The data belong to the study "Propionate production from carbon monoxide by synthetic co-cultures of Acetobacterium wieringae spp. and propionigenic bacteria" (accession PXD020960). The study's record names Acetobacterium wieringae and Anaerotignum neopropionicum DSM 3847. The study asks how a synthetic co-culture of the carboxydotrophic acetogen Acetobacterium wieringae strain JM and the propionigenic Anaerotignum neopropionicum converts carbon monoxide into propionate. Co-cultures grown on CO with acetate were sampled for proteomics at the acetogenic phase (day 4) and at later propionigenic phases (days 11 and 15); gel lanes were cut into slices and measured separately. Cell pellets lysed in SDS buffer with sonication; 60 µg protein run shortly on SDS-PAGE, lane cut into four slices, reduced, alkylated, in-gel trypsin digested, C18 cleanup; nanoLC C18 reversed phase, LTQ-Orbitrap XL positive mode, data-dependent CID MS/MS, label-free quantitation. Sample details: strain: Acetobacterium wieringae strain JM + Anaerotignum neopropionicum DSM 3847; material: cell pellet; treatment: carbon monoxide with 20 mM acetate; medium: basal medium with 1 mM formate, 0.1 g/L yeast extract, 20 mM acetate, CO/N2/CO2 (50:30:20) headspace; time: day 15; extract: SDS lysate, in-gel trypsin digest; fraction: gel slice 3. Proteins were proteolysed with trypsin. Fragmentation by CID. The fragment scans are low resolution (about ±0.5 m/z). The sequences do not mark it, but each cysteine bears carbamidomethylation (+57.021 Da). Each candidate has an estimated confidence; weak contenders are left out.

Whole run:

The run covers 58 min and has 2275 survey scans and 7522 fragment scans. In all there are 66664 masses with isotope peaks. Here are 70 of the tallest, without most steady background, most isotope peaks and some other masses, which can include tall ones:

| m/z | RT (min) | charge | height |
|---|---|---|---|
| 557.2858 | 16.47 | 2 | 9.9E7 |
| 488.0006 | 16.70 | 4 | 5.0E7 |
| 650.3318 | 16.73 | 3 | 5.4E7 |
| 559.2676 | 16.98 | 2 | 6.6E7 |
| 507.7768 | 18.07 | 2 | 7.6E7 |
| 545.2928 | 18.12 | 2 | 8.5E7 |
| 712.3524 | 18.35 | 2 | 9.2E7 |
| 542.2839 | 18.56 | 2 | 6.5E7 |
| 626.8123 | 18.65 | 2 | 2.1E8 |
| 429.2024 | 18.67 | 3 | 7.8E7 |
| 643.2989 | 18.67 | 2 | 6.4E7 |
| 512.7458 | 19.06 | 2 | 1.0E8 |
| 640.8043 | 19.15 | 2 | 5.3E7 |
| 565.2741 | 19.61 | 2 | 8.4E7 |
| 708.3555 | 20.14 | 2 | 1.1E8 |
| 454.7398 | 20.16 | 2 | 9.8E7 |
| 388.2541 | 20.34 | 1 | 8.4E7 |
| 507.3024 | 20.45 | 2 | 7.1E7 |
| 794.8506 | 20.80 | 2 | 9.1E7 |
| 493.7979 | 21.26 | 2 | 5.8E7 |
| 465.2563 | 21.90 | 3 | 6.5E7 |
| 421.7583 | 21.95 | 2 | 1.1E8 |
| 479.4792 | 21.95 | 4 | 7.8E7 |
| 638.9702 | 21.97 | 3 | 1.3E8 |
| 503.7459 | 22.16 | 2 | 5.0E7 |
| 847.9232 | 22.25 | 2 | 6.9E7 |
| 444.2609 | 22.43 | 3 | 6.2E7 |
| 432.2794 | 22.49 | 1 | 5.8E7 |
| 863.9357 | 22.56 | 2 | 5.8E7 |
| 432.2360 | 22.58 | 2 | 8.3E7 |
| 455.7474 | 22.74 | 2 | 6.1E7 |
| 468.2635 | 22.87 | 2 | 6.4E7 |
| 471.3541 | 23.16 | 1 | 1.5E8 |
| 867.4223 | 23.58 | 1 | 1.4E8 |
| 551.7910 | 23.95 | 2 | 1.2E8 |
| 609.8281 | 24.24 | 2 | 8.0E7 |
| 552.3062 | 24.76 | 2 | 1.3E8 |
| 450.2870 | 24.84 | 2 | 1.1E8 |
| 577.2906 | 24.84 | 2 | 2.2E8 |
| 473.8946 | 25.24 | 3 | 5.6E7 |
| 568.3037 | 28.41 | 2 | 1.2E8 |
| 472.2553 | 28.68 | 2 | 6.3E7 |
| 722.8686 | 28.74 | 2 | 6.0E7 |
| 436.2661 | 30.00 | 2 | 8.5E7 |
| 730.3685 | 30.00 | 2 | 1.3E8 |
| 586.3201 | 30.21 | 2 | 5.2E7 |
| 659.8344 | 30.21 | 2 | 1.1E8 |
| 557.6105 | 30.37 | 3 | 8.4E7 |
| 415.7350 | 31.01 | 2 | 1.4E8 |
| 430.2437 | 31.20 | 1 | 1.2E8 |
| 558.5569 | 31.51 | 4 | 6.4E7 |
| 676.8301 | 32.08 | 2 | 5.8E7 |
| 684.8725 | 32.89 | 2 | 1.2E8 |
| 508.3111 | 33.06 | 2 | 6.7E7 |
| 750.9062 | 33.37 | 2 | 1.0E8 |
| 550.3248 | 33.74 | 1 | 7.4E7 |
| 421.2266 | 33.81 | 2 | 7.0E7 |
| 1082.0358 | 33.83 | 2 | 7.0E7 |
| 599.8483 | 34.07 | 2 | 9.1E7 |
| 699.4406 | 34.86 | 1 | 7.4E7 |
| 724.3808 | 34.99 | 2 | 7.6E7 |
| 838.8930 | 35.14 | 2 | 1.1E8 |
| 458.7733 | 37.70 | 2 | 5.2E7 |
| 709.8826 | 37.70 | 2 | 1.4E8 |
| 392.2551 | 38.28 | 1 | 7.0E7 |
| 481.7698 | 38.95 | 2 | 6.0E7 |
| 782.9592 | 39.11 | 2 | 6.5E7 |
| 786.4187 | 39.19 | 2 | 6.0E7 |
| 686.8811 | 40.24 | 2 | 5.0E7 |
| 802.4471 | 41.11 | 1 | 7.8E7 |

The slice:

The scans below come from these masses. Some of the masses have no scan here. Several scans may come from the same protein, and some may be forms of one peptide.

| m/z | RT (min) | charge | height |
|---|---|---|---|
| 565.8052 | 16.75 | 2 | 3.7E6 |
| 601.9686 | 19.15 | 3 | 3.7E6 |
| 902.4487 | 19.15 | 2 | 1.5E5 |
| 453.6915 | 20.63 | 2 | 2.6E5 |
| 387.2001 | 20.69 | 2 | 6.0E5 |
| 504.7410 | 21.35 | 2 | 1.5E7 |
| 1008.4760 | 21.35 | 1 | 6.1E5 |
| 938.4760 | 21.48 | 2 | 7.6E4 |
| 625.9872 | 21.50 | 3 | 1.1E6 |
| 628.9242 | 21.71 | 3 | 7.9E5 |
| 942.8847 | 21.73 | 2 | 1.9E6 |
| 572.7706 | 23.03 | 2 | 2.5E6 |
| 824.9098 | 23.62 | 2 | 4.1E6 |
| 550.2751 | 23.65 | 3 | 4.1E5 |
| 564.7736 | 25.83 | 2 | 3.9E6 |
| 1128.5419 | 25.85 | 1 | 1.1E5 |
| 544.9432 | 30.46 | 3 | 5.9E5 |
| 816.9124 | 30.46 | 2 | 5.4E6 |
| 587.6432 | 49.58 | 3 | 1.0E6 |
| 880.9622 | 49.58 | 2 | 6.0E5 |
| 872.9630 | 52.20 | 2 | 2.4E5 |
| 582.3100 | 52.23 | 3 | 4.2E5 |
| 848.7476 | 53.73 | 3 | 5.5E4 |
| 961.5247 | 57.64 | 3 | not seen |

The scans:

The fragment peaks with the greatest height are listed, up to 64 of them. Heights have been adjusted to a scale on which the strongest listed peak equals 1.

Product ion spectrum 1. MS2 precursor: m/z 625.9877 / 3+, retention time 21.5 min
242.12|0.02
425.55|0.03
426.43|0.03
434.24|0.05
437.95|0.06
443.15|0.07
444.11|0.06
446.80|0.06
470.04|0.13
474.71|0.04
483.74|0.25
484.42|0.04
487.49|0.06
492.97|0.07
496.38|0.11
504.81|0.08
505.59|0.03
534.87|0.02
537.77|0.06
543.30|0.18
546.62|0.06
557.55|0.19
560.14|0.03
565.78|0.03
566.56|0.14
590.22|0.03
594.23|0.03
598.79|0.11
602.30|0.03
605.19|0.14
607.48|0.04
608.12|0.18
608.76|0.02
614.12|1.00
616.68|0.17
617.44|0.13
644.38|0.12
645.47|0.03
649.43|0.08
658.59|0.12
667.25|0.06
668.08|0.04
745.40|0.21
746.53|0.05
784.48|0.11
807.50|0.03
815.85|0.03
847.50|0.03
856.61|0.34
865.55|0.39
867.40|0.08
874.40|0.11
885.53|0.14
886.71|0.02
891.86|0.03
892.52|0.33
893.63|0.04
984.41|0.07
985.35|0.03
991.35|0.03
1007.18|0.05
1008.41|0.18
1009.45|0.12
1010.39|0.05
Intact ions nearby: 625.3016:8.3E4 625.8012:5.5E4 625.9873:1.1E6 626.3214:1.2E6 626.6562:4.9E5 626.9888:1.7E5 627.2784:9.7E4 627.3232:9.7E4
Ions assigned: 483.74 b_10-H2O^2, 492.97 b_10^2, 496.38 y_9^2, 543.30 y_5, 557.55 b_11-H2O^2, 566.56 b_11^2, 614.12 b_6, 616.68 b_12^2, 644.38 y_6, 645.47 y_6 M+1, 658.59 b_13-H2O^2, 745.40 y_7, 746.53 y_7 M+1, 784.48 b_8, 856.61 b_17-H2O^2, 865.55 b_17^2, 874.40 y_8-H2O, 885.53 b_9, 886.71 b_9 M+1, 892.52 y_8, 893.63 y_8 M+1, 984.41 b_10, 985.35 b_10 M+1
Suggested sequence: ARAEADGLTVM(ox)TTPEAVK, firm
From: Ketol-acid reductoisomerase (NADP(+)) (ilvC, A0A136WBH6, Anaerotignum neopropionicum)

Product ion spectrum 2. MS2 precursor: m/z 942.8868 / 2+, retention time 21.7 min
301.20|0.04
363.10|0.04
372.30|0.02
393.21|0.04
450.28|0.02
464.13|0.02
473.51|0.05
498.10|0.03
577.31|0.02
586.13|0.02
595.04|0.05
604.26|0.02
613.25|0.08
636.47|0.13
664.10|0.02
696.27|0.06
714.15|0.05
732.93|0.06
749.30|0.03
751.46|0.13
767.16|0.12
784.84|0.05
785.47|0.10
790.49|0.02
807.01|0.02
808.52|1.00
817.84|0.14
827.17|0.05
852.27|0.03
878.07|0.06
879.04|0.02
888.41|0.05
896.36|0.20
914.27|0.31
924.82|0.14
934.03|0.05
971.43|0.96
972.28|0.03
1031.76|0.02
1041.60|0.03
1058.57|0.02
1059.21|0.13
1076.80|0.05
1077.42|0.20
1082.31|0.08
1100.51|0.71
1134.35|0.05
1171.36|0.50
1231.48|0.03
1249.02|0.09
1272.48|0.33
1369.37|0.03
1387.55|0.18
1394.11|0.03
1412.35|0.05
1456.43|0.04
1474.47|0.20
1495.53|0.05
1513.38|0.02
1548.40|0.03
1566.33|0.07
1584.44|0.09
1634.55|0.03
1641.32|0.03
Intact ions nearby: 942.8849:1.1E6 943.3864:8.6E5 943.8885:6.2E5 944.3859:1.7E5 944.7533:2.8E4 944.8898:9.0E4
Ions assigned: 301.20 y_3, 372.30 y_4, 393.21 b_3-H2O, 498.10 b_4, 595.04 b_5-H2O, 613.25 b_5, 636.47 y_6, 696.27 b_6-H2O, 714.15 b_6, 751.46 y_7, 767.16 b_7-H2O, 785.47 b_7, 790.49 y_8-H2O, 808.52 y_8, 817.84 y_15^2, 896.36 b_8-H2O, 914.27 b_8, 934.03 prec-H2O^2, 971.43 y_9, 972.28 y_9 M+1, 1059.21 b_9-H2O, 1077.42 b_9, 1100.51 y_10, 1134.35 b_10, 1171.36 y_11, 1231.48 b_11-H2O, 1272.48 y_12, 1387.55 y_13, 1412.35 b_12, 1474.47 y_14, 1495.53 b_13-H2O, 1513.38 b_13, 1584.44 b_14, 1634.55 y_15
Suggested sequence: YSCSDTAEYGDYTAGPK, firm
From: Ketol-acid reductoisomerase (NADP(+)) (ilvC, A0A136WBH6, Anaerotignum neopropionicum)

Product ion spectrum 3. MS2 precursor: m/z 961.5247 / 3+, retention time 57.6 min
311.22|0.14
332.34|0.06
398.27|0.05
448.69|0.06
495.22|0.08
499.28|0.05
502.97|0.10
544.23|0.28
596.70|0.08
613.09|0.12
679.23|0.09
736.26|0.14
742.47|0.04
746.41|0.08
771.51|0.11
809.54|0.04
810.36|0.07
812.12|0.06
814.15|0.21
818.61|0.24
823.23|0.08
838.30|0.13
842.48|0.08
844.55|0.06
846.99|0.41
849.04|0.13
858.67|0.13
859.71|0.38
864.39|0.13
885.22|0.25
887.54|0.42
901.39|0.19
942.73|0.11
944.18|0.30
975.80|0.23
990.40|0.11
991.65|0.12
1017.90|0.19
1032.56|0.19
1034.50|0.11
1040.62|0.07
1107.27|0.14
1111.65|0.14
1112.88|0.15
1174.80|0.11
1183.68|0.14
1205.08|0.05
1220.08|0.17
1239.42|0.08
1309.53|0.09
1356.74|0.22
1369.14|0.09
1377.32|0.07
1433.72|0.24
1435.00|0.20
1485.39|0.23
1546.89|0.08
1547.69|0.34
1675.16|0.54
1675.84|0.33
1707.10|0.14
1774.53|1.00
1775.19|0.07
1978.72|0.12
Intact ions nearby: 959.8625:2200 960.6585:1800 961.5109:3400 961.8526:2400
Ions assigned: no assignments
Suggested sequence: no reliable match

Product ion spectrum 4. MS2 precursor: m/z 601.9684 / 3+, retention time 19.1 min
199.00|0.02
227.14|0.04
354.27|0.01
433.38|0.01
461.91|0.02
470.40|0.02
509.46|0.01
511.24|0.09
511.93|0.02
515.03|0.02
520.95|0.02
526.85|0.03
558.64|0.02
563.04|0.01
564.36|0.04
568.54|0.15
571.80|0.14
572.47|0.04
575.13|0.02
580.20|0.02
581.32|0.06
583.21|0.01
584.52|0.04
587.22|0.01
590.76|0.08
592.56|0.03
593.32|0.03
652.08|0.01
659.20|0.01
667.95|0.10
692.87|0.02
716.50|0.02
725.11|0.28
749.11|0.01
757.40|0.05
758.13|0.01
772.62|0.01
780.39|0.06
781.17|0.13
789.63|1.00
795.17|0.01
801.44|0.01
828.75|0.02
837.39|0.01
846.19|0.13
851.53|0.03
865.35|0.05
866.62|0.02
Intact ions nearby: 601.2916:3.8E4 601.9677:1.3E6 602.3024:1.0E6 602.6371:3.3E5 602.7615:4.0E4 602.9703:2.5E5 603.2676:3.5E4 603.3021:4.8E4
Ions assigned: 227.14 b_2, 511.24 y_8^2, 526.85 y_13^3, 564.36 y_14^3, 568.54 y_9^2, 581.32 b_5-NH3, 667.95 y_11^2, 725.11 y_12^2, 780.39 y_13-H2O^2, 781.17 y_13-NH3^2, 789.63 y_13^2, 846.19 y_14^2, 865.35 y_7
Suggested sequence: ILENQANRPNFNAM(ox)R, firm
From: Ketol-acid reductoisomerase (NADP(+)) (ilvC, A0A136WBH6, Anaerotignum neopropionicum)

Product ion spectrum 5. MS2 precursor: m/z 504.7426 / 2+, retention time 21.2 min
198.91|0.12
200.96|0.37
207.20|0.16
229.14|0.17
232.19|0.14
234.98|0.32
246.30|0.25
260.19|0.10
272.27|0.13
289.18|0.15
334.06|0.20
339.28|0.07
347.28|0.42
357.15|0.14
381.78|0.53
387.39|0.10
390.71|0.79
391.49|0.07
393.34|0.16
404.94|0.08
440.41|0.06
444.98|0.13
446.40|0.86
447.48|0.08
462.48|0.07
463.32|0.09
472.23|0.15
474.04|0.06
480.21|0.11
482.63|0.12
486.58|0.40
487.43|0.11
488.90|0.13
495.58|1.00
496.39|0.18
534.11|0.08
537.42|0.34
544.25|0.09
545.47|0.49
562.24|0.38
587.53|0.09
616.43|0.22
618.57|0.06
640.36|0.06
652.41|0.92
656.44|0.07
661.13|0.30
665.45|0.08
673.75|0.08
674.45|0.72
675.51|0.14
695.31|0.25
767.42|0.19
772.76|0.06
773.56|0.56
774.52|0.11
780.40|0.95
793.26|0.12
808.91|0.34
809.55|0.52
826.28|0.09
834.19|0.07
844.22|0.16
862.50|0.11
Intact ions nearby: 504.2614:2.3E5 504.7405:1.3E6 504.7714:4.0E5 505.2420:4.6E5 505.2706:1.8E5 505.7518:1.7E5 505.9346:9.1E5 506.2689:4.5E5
Ions assigned: 229.14 b_2, 246.30 y_2, 339.28 b_3-H2O, 357.15 b_3, 390.71 y_7^2, 393.34 y_3, 462.48 y_4-H2O, 463.32 y_4-NH3, 472.23 b_4, 480.21 y_4, 495.58 prec-H2O^2, 537.42 y_5, 616.43 b_6, 652.41 y_6, 780.40 y_7
Suggested sequence: DIQDGSFAR, firm
From: Ketol-acid reductoisomerase (NADP(+)) (ilvC, A0A136WBH6, Anaerotignum neopropionicum)

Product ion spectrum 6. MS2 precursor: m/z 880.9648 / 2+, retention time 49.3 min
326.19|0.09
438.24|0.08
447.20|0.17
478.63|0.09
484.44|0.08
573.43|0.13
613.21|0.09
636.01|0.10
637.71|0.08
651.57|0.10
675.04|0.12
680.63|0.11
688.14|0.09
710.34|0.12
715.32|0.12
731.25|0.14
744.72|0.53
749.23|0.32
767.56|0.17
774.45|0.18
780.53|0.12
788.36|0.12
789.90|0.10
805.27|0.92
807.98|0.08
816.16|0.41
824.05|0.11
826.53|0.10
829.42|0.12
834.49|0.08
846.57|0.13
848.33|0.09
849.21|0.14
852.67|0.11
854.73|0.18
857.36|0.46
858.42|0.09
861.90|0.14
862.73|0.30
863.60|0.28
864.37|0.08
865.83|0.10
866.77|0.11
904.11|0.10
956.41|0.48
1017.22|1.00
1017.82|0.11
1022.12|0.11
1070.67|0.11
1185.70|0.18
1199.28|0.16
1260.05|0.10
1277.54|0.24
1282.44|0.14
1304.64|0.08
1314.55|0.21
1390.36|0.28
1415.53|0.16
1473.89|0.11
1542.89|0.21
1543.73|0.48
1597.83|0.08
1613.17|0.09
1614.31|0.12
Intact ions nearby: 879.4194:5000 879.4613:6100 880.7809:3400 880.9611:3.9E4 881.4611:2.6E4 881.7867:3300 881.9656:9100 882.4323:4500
Ions assigned: 447.20 y_4, 613.21 b_6-H2O, 805.27 y_7, 857.36 b_8, 858.42 b_8 M+1, 904.11 y_8, 956.41 b_9, 1017.22 y_9, 1070.67 b_10, 1185.70 b_11, 1277.54 y_11, 1314.55 b_12, 1415.53 b_13, 1543.73 b_14, 1597.83 b_15-NH3
Suggested sequence: AADIIM(ox)ILVNDETQAK, firm
From: Ketol-acid reductoisomerase (NADP(+)) (ilvC, A0A136WBH6, Anaerotignum neopropionicum)

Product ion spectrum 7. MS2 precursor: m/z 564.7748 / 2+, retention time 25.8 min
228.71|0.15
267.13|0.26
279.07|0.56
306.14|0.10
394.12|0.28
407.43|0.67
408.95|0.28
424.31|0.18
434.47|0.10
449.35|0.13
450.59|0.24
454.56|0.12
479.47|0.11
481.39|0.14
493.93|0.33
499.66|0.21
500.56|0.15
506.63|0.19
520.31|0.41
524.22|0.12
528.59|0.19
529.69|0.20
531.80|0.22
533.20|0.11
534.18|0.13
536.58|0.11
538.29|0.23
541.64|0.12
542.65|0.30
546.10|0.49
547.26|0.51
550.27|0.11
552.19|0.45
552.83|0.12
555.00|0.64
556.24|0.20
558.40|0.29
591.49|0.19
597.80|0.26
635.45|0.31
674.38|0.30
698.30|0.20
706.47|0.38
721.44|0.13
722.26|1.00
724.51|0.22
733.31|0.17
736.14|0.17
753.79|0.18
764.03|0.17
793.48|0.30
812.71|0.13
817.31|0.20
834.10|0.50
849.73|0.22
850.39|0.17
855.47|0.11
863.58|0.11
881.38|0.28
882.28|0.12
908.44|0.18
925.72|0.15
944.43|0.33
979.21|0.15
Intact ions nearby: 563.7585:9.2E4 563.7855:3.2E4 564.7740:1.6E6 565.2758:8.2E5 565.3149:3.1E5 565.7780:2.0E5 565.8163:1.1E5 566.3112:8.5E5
Ions assigned: 267.13 a_2, 279.07 y_2, 407.43 y_3, 520.31 y_4, 635.45 y_5, 706.47 y_6, 722.26 b_6, 850.39 b_7
Suggested sequence: MYQADIKPY, firm
From: Ketol-acid reductoisomerase (NADP(+)) (ilvC, A0A136WBH6, Anaerotignum neopropionicum)

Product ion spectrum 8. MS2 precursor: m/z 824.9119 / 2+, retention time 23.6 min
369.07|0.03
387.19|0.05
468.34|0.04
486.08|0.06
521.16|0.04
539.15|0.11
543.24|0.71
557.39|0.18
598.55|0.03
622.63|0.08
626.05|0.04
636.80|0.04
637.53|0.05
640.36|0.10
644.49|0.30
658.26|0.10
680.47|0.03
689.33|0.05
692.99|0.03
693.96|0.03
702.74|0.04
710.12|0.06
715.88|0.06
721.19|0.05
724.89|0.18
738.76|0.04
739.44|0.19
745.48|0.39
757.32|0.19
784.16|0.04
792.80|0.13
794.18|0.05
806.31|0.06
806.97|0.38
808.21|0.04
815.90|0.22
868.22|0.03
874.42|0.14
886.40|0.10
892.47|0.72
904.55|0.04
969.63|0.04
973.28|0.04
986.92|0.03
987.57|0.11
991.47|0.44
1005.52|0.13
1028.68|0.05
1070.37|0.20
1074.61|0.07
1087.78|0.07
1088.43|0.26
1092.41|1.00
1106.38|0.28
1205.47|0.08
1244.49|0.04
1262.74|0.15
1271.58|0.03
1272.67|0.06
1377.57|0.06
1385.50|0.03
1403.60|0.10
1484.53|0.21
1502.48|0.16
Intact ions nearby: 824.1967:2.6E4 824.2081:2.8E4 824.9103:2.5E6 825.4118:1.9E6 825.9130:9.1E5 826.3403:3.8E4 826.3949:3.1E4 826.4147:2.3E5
Compared with scan 1, this peptide measures about 227.13 Da lighter. Shared peaks include that scan's y_5, y_6, y_7 and y_8. Moved by the same mass: scan 1's b_6 to 387.19 (b_4 here), b_8 to 557.39 (b_6 here), b_9 to 658.26 (b_7 here), b_10 to 757.32 (b_8 here).
Ions assigned: 369.07 b_4-H2O, 387.19 b_4, 539.15 b_6-H2O, 543.24 y_5, 557.39 b_6, 640.36 b_7-H2O, 644.49 y_6, 658.26 b_7, 689.33 y_13^2, 724.89 y_14^2, 739.44 b_8-H2O, 745.48 y_7, 757.32 b_8, 815.90 prec-H2O^2, 874.42 y_8-H2O, 886.40 b_9-H2O, 892.47 y_8, 904.55 b_9, 987.57 b_10-H2O, 991.47 y_9, 1005.52 b_10, 1074.61 y_10-H2O, 1088.43 b_11-H2O, 1092.41 y_10, 1106.38 b_11, 1205.47 y_11, 1244.49 y_12-H2O, 1262.74 y_12, 1377.57 y_13, 1385.50 b_14-H2O, 1403.60 b_14, 1484.53 b_15-H2O, 1502.48 b_15
Suggested sequence: AEADGLTVM(ox)TTPEAVK, firm
From: Ketol-acid reductoisomerase (NADP(+)) (ilvC, A0A136WBH6, Anaerotignum neopropionicum)

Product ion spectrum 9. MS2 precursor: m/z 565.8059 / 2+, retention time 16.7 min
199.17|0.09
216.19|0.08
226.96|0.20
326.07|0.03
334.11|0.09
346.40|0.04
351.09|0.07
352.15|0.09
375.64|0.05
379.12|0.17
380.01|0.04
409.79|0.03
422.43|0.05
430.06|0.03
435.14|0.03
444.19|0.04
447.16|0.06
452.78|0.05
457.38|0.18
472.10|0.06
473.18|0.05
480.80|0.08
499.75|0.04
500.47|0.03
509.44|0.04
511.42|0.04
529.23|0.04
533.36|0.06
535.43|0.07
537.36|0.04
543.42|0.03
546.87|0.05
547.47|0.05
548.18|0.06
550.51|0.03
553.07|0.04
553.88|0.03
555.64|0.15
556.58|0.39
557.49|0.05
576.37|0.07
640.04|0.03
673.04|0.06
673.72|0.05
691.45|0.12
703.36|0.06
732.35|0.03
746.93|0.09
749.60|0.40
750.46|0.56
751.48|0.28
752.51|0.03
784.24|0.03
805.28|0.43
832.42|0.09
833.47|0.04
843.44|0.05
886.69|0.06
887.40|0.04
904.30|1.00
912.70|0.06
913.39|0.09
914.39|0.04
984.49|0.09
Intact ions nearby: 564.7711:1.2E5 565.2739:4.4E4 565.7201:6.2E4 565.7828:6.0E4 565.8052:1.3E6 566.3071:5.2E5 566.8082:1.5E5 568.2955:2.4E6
Compared with scan 6, the neutral mass is about 630.32 Da lighter. The peaks in common include that scan's y_4, y_7 and y_8. Shifted by that mass: scan 6's b_8 to 226.96 (b_2 here), b_9 to 326.07 (b_3 here), b_14 to 913.39 (b_8 here).
Ions assigned: 199.17 a_2, 226.96 b_2, 326.07 b_3, 447.16 y_4, 537.36 b_5-H2O, 556.58 prec-H2O^2, 576.37 y_5, 691.45 y_6, 805.28 y_7, 887.40 y_8-NH3, 904.30 y_8, 913.39 b_8, 914.39 b_8 M+1, 984.49 b_9
Suggested sequence: ILVNDETQAK, firm
From: Ketol-acid reductoisomerase (NADP(+)) (ilvC, A0A136WBH6, Anaerotignum neopropionicum)

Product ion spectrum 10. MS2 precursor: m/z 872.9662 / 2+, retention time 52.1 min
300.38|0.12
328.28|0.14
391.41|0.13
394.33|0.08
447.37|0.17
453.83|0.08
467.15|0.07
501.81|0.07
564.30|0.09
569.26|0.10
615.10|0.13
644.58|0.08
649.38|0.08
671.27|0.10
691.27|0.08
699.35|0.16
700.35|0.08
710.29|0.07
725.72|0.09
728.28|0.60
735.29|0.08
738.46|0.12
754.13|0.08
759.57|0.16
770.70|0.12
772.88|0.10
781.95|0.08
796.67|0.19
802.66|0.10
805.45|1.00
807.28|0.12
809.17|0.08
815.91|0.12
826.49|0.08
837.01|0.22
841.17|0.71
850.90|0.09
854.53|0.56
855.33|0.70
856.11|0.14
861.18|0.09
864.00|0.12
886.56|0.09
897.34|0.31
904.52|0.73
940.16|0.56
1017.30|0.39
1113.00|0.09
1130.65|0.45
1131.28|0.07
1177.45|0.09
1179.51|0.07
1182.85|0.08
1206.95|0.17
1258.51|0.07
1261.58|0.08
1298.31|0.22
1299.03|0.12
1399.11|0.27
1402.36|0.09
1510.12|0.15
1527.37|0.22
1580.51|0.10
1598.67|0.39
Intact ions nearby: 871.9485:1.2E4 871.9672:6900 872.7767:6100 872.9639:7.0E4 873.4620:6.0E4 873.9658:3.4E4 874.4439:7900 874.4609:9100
Relative to scan 6, this peptide measures about 16.00 Da lighter. Shared peaks include that scan's y_7, y_8 and y_9. Shifted by that mass: that scan's b_8 to 841.17, b_9 to 940.16, b_12 to 1298.31, b_14 to 1527.37, y_11 to 1261.58.
Ions assigned: 467.15 b_5-NH3, 615.10 b_6, 691.27 y_6, 710.29 b_7-H2O, 728.28 b_7, 735.29 y_13-H2O^2, 805.45 y_7, 841.17 b_8, 864.00 prec-H2O^2, 904.52 y_8, 940.16 b_9, 1017.30 y_9, 1130.65 y_10, 1261.58 y_11, 1298.31 b_12, 1527.37 b_14, 1580.51 b_15-H2O, 1598.67 b_15
Suggested sequence: AADIIMILVNDETQAK, firm
From: Ketol-acid reductoisomerase (NADP(+)) (ilvC, A0A136WBH6, Anaerotignum neopropionicum)

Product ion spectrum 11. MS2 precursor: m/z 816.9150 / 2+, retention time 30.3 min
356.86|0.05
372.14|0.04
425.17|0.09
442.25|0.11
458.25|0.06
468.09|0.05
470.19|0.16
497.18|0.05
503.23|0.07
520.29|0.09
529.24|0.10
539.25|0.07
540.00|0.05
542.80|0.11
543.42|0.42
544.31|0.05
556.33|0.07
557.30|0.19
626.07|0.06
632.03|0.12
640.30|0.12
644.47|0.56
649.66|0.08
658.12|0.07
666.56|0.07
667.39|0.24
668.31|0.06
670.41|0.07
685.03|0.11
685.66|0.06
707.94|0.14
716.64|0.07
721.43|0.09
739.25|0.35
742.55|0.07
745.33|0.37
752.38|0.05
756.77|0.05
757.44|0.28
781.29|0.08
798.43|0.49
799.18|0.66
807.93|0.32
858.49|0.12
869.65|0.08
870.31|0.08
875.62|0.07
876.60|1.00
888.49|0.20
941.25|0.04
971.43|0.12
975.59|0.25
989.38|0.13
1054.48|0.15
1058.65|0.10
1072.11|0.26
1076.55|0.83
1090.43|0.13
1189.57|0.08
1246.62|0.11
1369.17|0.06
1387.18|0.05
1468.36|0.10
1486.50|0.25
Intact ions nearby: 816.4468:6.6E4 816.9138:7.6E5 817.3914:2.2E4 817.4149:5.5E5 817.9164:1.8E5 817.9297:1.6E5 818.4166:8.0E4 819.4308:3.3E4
Compared with scan 8, the neutral mass is about 15.99 Da lighter. Shared peaks include scan 8's b_6, b_8, y_5, y_6 and y_7. Moved by the same mass: scan 8's b_9 to 888.49, b_10 to 989.38, b_11 to 1090.43, y_8 to 876.60, y_9 to 975.59.
Ions assigned: 529.24 a_6, 539.25 b_6-H2O, 543.42 y_5, 544.31 y_5 M+1, 557.30 b_6, 640.30 b_7-H2O, 644.47 y_6, 707.94 y_14-H2O^2, 745.33 y_7, 757.44 b_8, 807.93 prec-H2O^2, 858.49 y_8-H2O, 870.31 b_9-H2O, 876.60 y_8, 888.49 b_9, 971.43 b_10-H2O, 975.59 y_9, 989.38 b_10, 1058.65 y_10-H2O, 1076.55 y_10, 1090.43 b_11, 1189.57 y_11, 1246.62 y_12
Suggested sequence: AEADGLTVMTTPEAVK, firm
From: Ketol-acid reductoisomerase (NADP(+)) (ilvC, A0A136WBH6, Anaerotignum neopropionicum)

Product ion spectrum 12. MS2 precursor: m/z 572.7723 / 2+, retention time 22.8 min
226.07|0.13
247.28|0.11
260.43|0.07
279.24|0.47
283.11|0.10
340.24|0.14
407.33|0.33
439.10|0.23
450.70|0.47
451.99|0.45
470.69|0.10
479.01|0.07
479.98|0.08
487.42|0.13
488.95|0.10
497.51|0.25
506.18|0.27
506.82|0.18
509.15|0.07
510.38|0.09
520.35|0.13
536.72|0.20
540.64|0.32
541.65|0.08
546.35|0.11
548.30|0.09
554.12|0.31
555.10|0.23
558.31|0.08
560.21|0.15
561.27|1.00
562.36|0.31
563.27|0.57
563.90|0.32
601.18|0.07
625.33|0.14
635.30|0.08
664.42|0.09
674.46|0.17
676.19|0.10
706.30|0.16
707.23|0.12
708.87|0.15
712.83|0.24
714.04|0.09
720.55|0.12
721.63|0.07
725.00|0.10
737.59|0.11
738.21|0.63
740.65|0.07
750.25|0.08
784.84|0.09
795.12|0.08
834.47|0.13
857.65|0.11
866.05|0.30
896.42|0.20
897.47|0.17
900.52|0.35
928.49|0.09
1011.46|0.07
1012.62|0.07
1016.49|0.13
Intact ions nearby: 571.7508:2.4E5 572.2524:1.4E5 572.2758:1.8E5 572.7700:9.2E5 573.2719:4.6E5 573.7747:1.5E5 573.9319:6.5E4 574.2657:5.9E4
Against scan 7, the neutral mass is about 15.99 Da heavier. Shared peaks include that scan's y_2, y_3, y_4, y_5 and y_6. Shifted by that mass: scan 7's b_6 to 738.21.
Ions assigned: 279.24 y_2, 283.11 a_2, 407.33 y_3, 439.10 b_3, 520.35 y_4, 563.27 prec-H2O^2, 625.33 b_5, 635.30 y_5, 706.30 y_6, 738.21 b_6, 834.47 y_7
Suggested sequence: M(ox)YQADIKPY, firm
From: Ketol-acid reductoisomerase (NADP(+)) (ilvC, A0A136WBH6, Anaerotignum neopropionicum)

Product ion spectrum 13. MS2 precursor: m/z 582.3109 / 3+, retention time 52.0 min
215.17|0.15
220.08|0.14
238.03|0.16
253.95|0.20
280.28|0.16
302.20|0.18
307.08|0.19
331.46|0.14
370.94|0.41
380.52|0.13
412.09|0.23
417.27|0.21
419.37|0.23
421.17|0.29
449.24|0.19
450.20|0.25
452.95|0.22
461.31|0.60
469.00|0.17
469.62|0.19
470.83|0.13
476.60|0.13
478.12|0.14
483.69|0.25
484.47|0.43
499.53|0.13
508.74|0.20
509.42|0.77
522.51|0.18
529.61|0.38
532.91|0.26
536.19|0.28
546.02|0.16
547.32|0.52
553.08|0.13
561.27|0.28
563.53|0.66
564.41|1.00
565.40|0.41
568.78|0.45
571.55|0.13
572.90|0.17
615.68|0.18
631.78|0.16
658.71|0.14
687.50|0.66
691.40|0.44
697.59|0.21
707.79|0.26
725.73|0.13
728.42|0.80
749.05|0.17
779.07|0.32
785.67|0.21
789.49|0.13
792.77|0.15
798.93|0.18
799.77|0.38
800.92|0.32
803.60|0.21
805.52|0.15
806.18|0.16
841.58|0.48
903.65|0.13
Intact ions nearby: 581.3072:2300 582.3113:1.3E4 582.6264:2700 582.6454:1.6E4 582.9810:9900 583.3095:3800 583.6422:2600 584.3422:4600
Same neutral mass as scan 10, in a different charge state and at about the same time. Recurring here: that scan's b_7, b_8, y_6 and y_7.
Ions assigned: 452.95 y_8^2, 484.47 b_5, 509.42 y_9^2, 691.40 y_6, 728.42 b_7, 799.77 b_15^2, 805.52 y_7, 841.58 b_8
Suggested sequence: AADIIMILVNDETQAK, good
From: Ketol-acid reductoisomerase (NADP(+)) (ilvC, A0A136WBH6, Anaerotignum neopropionicum)

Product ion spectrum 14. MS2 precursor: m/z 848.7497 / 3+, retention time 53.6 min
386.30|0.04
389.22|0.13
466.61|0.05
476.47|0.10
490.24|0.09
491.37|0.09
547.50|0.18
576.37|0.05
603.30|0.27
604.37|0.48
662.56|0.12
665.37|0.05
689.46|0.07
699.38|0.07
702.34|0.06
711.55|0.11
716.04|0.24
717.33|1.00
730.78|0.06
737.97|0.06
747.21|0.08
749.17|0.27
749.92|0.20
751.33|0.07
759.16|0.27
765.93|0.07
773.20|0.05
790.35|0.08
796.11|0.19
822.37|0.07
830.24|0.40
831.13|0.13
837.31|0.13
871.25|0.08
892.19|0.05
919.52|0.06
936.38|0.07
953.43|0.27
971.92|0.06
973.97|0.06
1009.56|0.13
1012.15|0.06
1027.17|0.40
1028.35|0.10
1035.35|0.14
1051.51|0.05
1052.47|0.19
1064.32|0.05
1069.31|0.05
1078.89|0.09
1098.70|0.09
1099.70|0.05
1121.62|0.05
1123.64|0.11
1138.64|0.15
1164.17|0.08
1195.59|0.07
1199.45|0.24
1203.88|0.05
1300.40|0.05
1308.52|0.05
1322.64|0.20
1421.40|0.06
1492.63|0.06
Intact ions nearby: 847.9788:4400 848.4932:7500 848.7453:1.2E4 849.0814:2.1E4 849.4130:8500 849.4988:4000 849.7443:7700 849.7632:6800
Ions assigned: 389.22 y_4, 476.47 y_5, 547.50 y_6, 662.56 y_7, 737.97 b_14-H2O^2, 747.21 b_14^2, 790.35 y_8, 837.31 y_17^2, 871.25 b_7, 936.38 y_9-NH3, 953.43 y_9, 1009.56 b_9-H2O, 1035.35 b_19^2, 1052.47 y_10, 1078.89 b_20^2, 1123.64 y_11, 1164.17 b_22^2, 1195.59 b_11, 1199.45 b_23^2, 1308.52 b_12, 1492.63 b_14
Suggested sequence: STYQEDFGVPALIAVYQDASGNAK, firm
From: Ketol-acid reductoisomerase (NADP(+)) (ilvC, A0A136WBH6, Anaerotignum neopropionicum)

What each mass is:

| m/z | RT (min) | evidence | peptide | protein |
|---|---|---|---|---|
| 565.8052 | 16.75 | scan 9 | ILVNDETQAK | ilvC |
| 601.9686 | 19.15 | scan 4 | ILENQANRPNFNAM(ox)R | ilvC |
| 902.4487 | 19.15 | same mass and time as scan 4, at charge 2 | ILENQANRPNFNAM(ox)R | ilvC |
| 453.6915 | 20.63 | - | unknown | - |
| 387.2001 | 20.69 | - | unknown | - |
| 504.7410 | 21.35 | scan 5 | DIQDGSFAR | ilvC |
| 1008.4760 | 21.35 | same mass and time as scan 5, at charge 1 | DIQDGSFAR | ilvC |
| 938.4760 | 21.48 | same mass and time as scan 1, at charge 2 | ARAEADGLTVM(ox)TTPEAVK | ilvC |
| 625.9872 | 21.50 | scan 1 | ARAEADGLTVM(ox)TTPEAVK | ilvC |
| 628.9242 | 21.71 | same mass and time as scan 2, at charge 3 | YSCSDTAEYGDYTAGPK | ilvC |
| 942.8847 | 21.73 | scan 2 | YSCSDTAEYGDYTAGPK | ilvC |
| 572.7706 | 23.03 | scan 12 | M(ox)YQADIKPY | ilvC |
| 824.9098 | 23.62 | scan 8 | AEADGLTVM(ox)TTPEAVK | ilvC |
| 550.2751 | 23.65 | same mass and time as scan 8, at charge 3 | AEADGLTVM(ox)TTPEAVK | ilvC |
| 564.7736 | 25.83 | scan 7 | MYQADIKPY | ilvC |
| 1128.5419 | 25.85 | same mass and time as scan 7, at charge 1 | MYQADIKPY | ilvC |
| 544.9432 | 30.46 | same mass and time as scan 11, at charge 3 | AEADGLTVMTTPEAVK | ilvC |
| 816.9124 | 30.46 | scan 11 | AEADGLTVMTTPEAVK | ilvC |
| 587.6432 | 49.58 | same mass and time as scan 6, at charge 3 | AADIIM(ox)ILVNDETQAK | ilvC |
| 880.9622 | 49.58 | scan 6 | AADIIM(ox)ILVNDETQAK | ilvC |
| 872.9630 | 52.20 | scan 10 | AADIIMILVNDETQAK | ilvC |
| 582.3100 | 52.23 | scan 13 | AADIIMILVNDETQAK | ilvC |
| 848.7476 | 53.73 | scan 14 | STYQEDFGVPALIAVYQDASGNAK | ilvC |
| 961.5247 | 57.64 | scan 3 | unknown | - |

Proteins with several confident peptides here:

- Scans 1, 2, 4, 5, 6, 7, 8, 9, 10, 11, 12, 13 and 14: 9 peptides of Ketol-acid reductoisomerase (NADP(+)) (ilvC, A0A136WBH6, Anaerotignum neopropionicum). These scans cover residues 55-97, 139-162, 249-265, 281-289 and 292-306 of its 328 residues.